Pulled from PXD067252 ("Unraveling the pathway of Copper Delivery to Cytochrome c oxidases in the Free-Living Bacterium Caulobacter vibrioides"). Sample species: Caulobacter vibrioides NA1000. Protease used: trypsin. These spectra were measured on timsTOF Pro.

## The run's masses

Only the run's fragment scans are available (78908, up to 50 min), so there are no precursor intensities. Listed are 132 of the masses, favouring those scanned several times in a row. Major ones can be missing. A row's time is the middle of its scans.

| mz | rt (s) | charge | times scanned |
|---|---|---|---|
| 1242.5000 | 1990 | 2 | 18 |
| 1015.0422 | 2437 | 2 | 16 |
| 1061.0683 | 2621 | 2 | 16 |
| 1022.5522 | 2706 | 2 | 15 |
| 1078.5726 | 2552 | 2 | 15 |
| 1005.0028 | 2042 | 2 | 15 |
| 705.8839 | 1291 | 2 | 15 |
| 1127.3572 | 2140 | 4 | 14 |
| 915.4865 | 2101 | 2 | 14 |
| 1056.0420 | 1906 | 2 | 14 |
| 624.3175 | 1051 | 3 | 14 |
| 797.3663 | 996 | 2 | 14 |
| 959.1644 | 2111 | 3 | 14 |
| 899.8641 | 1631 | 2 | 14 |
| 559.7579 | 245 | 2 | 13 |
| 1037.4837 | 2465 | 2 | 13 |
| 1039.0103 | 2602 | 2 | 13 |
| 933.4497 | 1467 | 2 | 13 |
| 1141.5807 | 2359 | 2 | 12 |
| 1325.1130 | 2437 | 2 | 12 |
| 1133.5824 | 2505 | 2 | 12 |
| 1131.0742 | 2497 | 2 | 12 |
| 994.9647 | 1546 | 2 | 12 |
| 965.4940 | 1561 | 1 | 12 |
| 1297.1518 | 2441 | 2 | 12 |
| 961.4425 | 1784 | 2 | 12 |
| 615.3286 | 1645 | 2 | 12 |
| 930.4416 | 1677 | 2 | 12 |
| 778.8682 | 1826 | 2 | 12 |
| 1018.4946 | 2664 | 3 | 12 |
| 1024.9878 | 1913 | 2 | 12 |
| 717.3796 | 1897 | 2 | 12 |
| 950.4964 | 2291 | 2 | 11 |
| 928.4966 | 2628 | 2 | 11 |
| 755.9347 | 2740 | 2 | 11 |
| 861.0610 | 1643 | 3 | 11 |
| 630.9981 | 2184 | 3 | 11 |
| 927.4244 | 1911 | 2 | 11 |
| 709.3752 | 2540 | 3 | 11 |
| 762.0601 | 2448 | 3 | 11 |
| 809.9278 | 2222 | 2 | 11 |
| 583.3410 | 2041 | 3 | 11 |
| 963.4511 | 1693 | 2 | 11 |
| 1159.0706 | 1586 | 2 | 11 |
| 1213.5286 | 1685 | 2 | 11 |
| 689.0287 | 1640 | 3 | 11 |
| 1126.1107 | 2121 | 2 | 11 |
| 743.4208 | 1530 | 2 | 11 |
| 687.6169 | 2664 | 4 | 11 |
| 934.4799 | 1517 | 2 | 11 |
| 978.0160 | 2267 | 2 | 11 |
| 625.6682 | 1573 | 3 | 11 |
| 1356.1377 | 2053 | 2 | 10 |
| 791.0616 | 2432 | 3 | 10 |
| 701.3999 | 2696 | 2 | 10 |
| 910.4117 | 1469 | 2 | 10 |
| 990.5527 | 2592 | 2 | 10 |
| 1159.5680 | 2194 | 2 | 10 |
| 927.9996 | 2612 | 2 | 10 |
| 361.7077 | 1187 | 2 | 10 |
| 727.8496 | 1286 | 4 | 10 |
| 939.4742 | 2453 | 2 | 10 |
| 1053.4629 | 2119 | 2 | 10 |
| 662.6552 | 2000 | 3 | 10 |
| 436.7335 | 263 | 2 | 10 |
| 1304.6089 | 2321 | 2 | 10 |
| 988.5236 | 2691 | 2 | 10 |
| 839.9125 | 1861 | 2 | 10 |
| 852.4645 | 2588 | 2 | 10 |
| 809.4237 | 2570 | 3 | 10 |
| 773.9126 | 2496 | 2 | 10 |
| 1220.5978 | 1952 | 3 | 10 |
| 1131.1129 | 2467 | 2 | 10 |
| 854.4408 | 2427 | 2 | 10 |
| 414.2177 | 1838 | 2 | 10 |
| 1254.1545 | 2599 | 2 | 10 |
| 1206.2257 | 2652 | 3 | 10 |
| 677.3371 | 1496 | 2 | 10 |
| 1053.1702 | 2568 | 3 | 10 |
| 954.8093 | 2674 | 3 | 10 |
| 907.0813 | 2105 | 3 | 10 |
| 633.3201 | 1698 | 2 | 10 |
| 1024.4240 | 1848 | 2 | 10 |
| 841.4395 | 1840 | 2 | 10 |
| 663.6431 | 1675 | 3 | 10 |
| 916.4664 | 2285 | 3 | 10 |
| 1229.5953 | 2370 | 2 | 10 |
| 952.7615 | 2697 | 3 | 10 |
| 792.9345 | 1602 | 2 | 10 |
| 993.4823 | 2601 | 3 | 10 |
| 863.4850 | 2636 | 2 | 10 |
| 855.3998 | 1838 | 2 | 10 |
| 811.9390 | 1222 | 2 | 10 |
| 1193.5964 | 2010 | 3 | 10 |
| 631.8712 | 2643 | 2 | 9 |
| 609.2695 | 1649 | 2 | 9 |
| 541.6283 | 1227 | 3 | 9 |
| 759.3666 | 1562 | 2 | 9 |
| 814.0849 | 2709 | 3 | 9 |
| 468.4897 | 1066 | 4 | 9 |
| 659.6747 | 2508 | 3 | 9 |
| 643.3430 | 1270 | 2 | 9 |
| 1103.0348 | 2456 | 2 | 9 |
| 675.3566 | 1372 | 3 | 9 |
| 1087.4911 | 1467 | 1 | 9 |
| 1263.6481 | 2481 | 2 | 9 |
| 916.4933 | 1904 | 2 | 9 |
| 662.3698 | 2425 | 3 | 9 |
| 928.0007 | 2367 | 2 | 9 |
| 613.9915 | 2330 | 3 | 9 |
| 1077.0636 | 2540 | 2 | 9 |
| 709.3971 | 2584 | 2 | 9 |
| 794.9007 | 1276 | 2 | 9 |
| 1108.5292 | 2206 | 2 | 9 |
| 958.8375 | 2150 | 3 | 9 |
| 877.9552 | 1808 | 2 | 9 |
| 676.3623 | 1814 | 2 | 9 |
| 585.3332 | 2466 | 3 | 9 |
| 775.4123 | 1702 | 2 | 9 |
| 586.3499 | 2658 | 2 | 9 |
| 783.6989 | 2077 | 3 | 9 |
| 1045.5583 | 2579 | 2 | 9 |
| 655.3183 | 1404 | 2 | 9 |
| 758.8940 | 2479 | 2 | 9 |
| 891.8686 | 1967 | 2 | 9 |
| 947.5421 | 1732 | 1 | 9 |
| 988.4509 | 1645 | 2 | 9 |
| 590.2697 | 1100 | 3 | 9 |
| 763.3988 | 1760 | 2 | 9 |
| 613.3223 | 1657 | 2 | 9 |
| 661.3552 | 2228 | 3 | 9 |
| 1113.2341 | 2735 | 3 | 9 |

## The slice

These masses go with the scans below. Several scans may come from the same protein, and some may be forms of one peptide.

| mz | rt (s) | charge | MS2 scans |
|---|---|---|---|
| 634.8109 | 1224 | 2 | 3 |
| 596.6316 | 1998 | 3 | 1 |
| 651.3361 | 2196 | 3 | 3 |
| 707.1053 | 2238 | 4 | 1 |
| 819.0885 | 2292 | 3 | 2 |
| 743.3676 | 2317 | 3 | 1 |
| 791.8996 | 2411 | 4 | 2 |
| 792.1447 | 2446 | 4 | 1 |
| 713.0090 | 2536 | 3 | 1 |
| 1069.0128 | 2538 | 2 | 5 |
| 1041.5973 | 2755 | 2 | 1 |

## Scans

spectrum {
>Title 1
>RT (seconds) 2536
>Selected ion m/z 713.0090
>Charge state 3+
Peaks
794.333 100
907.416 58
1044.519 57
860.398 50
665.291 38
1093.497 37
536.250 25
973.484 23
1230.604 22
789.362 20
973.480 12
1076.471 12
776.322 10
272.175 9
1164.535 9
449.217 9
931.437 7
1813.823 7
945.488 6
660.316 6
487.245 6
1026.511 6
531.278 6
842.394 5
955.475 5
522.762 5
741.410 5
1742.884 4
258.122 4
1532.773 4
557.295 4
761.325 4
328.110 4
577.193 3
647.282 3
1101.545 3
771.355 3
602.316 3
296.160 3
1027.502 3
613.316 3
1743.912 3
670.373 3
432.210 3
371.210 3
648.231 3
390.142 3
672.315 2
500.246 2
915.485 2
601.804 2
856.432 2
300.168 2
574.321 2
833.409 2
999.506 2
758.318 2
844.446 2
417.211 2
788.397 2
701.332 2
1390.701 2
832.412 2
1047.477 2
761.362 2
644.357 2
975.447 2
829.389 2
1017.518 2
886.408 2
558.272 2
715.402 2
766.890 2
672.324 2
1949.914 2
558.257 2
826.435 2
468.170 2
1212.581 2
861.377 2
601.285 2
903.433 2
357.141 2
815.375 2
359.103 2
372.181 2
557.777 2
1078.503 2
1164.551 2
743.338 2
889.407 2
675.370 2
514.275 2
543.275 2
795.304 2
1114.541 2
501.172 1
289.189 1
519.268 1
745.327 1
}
What each peak is:
258.122  AW internal
272.175  WI-CO internal
289.189  y3
300.168  WI internal
371.210  LAW internal
390.142  SC[+57.0215]AA internal
432.210  b4
449.217  y4
487.245  b9++
522.762  b10++
531.278  b5
536.250  y5
558.257  WIEE internal
647.282  y6-H2O
660.316  b6
665.291  y6
761.362  a7
771.355  b7-H2O
776.322  y7-H2O
789.362  b7
794.333  y7
842.394  b8-H2O
860.398  b8
889.407  y8-H2O
907.416  y8
945.488  a9
955.475  b9-H2O
973.484  b9
1026.511  b10-H2O
1027.502  b10-NH3
1044.519  b10
1076.471  y9-NH3
1093.497  y9
1164.535  y10
1212.581  b11-H2O
1230.604  b11
Rank 1: STDKVEEALAWIEESC[+57.0215]AAK
Estimated probability: 0.99
Source protein: Urocanate hydratase (hutU, B8H2R9)

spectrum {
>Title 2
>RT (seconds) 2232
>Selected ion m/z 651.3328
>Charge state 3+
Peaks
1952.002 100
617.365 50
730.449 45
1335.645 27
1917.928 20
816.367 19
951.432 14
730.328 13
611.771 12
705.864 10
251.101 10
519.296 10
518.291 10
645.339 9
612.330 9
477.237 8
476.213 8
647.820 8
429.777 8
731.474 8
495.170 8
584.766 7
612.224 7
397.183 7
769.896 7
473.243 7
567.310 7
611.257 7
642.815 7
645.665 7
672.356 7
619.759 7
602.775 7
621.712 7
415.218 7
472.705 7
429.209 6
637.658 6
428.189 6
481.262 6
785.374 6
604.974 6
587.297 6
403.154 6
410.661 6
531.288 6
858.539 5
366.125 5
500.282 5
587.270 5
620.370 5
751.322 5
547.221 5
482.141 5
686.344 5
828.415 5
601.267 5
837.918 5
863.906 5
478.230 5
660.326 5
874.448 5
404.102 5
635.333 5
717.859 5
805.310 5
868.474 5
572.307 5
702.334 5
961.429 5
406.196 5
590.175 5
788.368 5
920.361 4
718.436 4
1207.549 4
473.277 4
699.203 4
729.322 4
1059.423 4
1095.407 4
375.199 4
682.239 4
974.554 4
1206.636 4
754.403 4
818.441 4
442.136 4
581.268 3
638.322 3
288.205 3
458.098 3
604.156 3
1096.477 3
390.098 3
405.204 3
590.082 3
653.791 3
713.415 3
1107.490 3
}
What each peak is:
288.205  y2
397.183  b4-NH3
429.777  y7++
500.282  y4-H2O
518.291  y4
602.775  b10-H2O++
611.771  b10++
612.330  y10++
617.365  y5
645.339  precursor-H2O+++
645.665  precursor-NH3+++
713.415  y6-NH3
717.859  b12++
729.322  b6
730.449  y6
769.896  y12++
788.368  a7
816.367  b7
858.539  y7
961.429  b8-H2O
1206.636  y10-NH3
1335.645  b11
1952.002  precursor
Rank 1: AARDWESYDKIVETLR
Estimated probability: 0.99
Source protein: Urocanate hydratase (hutU, B8H2R9)

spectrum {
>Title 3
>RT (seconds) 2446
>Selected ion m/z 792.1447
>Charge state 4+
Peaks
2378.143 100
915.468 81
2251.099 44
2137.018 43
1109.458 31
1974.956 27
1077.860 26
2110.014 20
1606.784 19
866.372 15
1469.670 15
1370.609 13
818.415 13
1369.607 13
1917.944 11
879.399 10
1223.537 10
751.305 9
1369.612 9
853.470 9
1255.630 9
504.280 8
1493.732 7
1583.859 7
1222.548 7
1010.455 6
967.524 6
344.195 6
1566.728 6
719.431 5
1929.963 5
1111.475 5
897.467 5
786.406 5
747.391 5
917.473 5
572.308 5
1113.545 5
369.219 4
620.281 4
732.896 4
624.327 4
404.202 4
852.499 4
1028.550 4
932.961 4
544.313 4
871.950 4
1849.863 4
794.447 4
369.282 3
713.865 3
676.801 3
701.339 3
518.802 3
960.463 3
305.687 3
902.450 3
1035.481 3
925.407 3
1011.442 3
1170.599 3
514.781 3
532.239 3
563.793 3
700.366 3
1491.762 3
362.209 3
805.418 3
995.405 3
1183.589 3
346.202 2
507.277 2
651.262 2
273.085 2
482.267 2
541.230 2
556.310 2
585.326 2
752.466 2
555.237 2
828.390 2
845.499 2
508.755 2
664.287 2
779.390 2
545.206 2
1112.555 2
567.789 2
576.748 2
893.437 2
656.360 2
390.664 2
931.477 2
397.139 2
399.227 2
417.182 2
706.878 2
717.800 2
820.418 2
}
What each peak is:
504.280  y4
507.277  b5-H2O
514.781  y9++
532.239  PVN[+0.9840]GY internal
747.391  y6
818.415  y7
852.499  b8
893.437  b17-NH3++
897.467  y8-H2O
915.468  y8
932.961  y17-H2O++
967.524  b9
1028.550  y9
1491.762  b14
1606.784  b15
1917.944  b18
1974.956  b19
2251.099  b21
Rank 1: GVRPDLLTDQTSAHDPVN[+0.9840]GYLPAGWSLER
Estimated probability: 0.65
Other contenders: other 0.35
Source protein: Urocanate hydratase (hutU, B8H2R9), if the peptide is right

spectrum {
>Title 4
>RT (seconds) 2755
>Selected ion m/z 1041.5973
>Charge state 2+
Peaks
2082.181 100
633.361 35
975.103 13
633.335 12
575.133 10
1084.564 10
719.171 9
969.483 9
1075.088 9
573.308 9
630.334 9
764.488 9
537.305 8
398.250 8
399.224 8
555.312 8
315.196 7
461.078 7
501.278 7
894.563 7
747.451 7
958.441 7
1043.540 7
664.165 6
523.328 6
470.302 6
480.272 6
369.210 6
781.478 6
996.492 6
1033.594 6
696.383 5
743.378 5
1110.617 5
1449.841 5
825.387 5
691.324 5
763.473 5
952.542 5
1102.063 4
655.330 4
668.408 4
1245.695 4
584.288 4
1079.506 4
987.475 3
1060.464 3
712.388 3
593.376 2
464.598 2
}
What each peak is:
399.224  b4
480.272  b5-H2O
537.305  b6-H2O
555.312  b6
633.361  y5
668.408  b7
763.473  b8-H2O
781.478  b8
952.542  b10
1449.841  b15
2082.181  precursor
Rank 1: TPISVGLLGNAAELLPELFK
Estimated probability: 0.90
Source protein: Urocanate hydratase (hutU, B8H2R9)

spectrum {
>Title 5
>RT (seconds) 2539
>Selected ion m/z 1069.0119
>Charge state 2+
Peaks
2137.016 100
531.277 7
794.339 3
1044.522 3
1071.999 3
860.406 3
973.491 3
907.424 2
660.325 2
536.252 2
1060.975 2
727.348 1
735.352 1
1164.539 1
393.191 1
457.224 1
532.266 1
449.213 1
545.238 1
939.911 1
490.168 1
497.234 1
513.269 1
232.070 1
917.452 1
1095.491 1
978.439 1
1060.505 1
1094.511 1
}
Same neutral mass as scan 1, at another charge and at about the same time. Recurring here: that scan's b8, b9, b10, y4, y5, y7, y8 and y10.
What each peak is:
449.213  y4
513.269  b5-H2O
531.277  b5
536.252  y5
660.325  b6
794.339  y7
860.406  b8
907.424  y8
917.452  y16++
973.491  b9
1044.522  b10
1060.505  precursor-NH3++
1164.539  y10
2137.016  precursor
Rank 1: STDKVEEALAWIEESC[+57.0215]AAK
Estimated probability: 0.99
Source protein: Urocanate hydratase (hutU, B8H2R9)

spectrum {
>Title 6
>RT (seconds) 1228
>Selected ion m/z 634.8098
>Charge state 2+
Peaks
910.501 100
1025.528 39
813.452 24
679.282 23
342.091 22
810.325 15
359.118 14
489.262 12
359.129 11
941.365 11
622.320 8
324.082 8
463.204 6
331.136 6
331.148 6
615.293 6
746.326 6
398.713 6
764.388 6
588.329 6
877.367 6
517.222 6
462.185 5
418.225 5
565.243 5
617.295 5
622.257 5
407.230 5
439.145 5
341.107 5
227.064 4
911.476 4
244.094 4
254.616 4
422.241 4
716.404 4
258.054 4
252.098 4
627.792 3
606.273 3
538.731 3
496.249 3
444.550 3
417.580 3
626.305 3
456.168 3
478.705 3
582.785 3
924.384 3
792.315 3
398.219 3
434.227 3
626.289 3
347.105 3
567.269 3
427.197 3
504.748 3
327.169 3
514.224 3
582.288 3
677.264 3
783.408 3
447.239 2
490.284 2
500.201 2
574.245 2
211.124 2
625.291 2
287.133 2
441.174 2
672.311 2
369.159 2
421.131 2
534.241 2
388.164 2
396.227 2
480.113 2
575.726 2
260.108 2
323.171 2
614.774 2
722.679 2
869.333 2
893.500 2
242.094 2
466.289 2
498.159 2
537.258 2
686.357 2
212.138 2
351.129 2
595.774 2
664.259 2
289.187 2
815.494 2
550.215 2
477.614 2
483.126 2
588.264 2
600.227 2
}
What each peak is:
227.064  b2-NH3
244.094  b2
289.187  y3
323.171  PPQ internal
341.107  b3-H2O
342.091  b3-NH3
359.118  b3
396.227  PQVA internal
398.219  y8-H2O++
398.713  y8-NH3++
407.230  y8++
418.225  y4
422.241  PPQV internal
439.145  b4-NH3
447.239  y9-NH3++
456.168  b4
489.262  y5
504.748  y10-NH3++
588.329  y6
622.320  PPQVAE internal
626.289  precursor-NH3++
664.259  b6-NH3
716.404  y7
813.452  y8
910.501  y9
1025.528  y10
Rank 1: DQDPPQVAEAAK
Estimated probability: 0.99
Source protein: Urocanate hydratase (hutU, B8H2R9)

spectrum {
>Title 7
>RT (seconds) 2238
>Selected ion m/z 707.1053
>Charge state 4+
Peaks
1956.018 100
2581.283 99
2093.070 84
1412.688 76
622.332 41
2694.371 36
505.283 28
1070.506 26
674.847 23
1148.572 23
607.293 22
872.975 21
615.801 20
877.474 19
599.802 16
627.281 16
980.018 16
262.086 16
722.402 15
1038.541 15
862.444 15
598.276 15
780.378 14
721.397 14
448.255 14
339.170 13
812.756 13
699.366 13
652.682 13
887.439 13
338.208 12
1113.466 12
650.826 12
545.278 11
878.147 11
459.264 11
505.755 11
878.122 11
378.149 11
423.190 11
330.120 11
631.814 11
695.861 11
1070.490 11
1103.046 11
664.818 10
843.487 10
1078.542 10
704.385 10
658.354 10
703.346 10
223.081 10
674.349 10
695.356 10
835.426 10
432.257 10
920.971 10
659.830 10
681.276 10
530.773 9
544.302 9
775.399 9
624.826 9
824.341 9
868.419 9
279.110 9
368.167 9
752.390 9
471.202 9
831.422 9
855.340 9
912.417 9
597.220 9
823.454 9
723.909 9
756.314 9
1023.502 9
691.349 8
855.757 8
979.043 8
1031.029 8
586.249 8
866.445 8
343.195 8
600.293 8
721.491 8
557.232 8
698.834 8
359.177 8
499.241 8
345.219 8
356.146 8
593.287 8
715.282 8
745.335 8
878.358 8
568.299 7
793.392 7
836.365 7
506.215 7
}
What each peak is:
345.219  y3
356.146  PEE internal
459.264  y5
506.215  b4
568.299  PEELV internal
622.332  y6
652.682  y18+++
674.349  y24++++
704.385  y7-NH3
721.397  y7
920.971  y17-H2O++
1038.541  y19-NH3++
1956.018  y18
2093.070  y19
2581.283  y23
2694.371  y24
Rank 1: MLM[+15.9949]NNLHPDVAERPEELVVYGGIGR
Estimated probability: 0.60
Other contenders: M[+15.9949]LMNNLHPDVAERPEELVVYGGIGR 0.30
Same sequence; the site is what is uncertain.
Source protein: Urocanate hydratase (hutU, B8H2R9)

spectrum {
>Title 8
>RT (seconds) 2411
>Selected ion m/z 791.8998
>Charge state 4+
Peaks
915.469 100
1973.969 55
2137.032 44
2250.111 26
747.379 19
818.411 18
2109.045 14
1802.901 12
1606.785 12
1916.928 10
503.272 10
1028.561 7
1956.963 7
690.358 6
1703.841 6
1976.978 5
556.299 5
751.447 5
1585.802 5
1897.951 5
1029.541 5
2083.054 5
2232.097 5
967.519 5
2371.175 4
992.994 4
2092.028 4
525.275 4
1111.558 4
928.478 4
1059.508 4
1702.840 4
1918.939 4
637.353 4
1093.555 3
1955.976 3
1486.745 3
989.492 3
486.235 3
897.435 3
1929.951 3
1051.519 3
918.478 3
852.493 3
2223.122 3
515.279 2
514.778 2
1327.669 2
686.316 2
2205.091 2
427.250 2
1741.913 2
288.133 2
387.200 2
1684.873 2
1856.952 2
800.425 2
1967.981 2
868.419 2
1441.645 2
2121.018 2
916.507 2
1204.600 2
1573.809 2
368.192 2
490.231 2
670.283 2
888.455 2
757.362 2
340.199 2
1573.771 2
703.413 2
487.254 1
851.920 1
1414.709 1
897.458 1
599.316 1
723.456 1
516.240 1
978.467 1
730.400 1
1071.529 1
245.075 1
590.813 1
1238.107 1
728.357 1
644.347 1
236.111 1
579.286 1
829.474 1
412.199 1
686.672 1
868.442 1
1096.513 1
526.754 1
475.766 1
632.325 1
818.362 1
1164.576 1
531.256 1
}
What each peak is:
368.192  PVNG internal
412.199  PAGW internal
487.254  y4-NH3
514.778  y9++
515.279  y9++ isotope
525.275  b5
531.256  PVNGY internal
690.358  y5
723.456  a7
747.379  y6
751.447  b7
818.411  y7
852.493  b8
897.435  y16-NH3++
897.458  y8-H2O
915.469  y8
967.519  b9
1028.561  y9
1238.107  b24++
1606.785  b15
1703.841  b16
1802.901  b17
1916.928  b18
1973.969  b19
2109.045  a20
2137.032  b20
2232.097  b21-H2O
2250.111  b21
Rank 1: GVRPDLLTDQTSAHDPVNGYLPAGWSLER
Estimated probability: 0.99
Source protein: Urocanate hydratase (hutU, B8H2R9)
Likely also present: WTVENGVVASYIHNATAPDLGR, charge 3, m/z 790.73; its peaks: b2 288.133, b3 387.200, y8 800.425, y12 1327.669, y13 1414.709, y20 2083.054

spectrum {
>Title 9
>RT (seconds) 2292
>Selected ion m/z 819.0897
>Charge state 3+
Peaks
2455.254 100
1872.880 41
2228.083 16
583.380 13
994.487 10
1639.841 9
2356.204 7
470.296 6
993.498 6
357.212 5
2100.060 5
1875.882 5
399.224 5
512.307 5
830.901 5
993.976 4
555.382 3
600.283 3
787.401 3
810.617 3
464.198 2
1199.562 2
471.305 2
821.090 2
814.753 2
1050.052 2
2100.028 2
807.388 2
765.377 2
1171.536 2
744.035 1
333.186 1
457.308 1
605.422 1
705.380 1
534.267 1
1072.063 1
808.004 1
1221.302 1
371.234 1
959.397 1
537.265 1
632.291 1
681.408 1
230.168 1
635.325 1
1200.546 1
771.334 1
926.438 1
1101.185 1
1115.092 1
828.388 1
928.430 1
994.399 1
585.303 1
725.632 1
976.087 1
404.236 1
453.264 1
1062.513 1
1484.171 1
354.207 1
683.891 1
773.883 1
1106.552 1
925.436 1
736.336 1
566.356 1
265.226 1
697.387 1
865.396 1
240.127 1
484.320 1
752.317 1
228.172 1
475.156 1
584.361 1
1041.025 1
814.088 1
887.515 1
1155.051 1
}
What each peak is:
228.172  b2
357.212  b3
453.264  b4-NH3
470.296  b4
534.267  y5
555.382  a5
566.356  b5-NH3
583.380  b5
600.283  y10++
697.387  b12++
765.377  y13-NH3++
773.883  y13++
830.901  y14++
928.430  y16-NH3++
993.498  y17++
1041.025  y18-H2O++
1062.513  y9
1199.562  y10
1872.880  y16
2228.083  y19
2356.204  y20
2455.254  precursor
Rank 1: VKELIPDNPHLHNWLDMAGQK
Estimated probability: 0.99
Source protein: Urocanate hydratase (hutU, B8H2R9)

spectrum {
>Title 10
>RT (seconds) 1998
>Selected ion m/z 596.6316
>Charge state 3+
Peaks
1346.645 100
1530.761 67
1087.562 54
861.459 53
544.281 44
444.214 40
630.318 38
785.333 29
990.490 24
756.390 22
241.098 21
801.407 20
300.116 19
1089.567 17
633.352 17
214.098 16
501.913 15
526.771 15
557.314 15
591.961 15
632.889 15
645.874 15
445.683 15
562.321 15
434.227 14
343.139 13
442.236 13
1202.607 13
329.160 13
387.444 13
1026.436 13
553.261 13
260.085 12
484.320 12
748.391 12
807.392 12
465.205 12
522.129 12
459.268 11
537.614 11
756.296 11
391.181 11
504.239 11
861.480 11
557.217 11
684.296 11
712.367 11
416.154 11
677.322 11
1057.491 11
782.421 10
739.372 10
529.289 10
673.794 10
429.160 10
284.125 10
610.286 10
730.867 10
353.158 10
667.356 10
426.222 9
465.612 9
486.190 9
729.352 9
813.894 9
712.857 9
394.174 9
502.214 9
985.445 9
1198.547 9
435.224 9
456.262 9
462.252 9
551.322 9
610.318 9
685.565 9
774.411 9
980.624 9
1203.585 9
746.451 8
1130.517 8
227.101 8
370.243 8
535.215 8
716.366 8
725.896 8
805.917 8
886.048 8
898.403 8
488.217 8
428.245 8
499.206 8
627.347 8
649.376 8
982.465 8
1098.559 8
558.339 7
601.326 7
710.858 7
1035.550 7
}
What each peak is:
329.160  b3
434.227  y4
544.281  y10++
562.321  y5
630.318  y12++
633.352  y6
746.451  y7
801.407  y16++
861.459  y8
1087.562  y10
1202.607  y11
1346.645  y13
1530.761  y15
Rank 1: WAALSGDPEDIAKTDAK
Estimated probability: 0.99
Source protein: Urocanate hydratase (hutU, B8H2R9)

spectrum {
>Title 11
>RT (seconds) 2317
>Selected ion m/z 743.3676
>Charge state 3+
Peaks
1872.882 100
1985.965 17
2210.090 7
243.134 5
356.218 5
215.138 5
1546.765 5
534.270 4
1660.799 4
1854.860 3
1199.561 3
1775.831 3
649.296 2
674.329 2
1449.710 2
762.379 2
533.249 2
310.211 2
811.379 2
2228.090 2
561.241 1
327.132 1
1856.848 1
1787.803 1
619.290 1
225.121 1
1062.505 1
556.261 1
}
Relative to scan 9, this peptide measures about 227.17 Da lighter. The peaks in common include scan 9's y5, y9, y10 and y16. Shifted by that mass: scan 9's b4 to 243.134 (b2 here), b5 to 356.218 (b3 here).
What each peak is:
215.138  a2
225.121  b2-H2O
243.134  b2
327.132  PDN internal
356.218  b3
534.270  y5
561.241  PDNPH internal
649.296  y6
674.329  PDNPHL internal
762.379  y7
1062.505  y9
1199.561  y10
1449.710  y12
1546.765  y13
1660.799  y14
1775.831  y15
1854.860  y16-H2O
1872.882  y16
1985.965  y17
2228.090  precursor
Rank 1: ELIPDNPHLHNWLDMAGQK
Estimated probability: 0.99
Source protein: Urocanate hydratase (hutU, B8H2R9)

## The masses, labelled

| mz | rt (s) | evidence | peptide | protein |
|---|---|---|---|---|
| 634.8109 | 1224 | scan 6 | DQDPPQVAEAAK | hutU |
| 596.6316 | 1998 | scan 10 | WAALSGDPEDIAKTDAK | hutU |
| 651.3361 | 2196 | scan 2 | AARDWESYDKIVETLR | hutU |
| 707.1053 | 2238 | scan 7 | MLM[+15.9949]NNLHPDVAERPEELVVYGGIGR (site uncertain) | hutU |
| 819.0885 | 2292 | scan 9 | VKELIPDNPHLHNWLDMAGQK | hutU |
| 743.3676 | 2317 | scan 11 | ELIPDNPHLHNWLDMAGQK | hutU |
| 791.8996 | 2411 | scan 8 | GVRPDLLTDQTSAHDPVNGYLPAGWSLER | hutU |
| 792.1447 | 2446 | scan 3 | GVRPDLLTDQTSAHDPVN[+0.9840]GYLPAGWSLER (uncertain) | hutU, if the peptide is right |
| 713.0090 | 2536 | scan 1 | STDKVEEALAWIEESC[+57.0215]AAK | hutU |
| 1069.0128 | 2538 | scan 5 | STDKVEEALAWIEESC[+57.0215]AAK | hutU |
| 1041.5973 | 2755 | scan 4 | TPISVGLLGNAAELLPELFK | hutU |

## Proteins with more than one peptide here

- Scans 1, 2, 4, 5, 6, 7, 8, 9, 10 and 11: 9 peptides of Urocanate hydratase (hutU, B8H2R9). These scans cover residues 31-71, 213-251, 253-281, 287-298 and 361-398 of its 554 residues. Scan 3 may belong here too.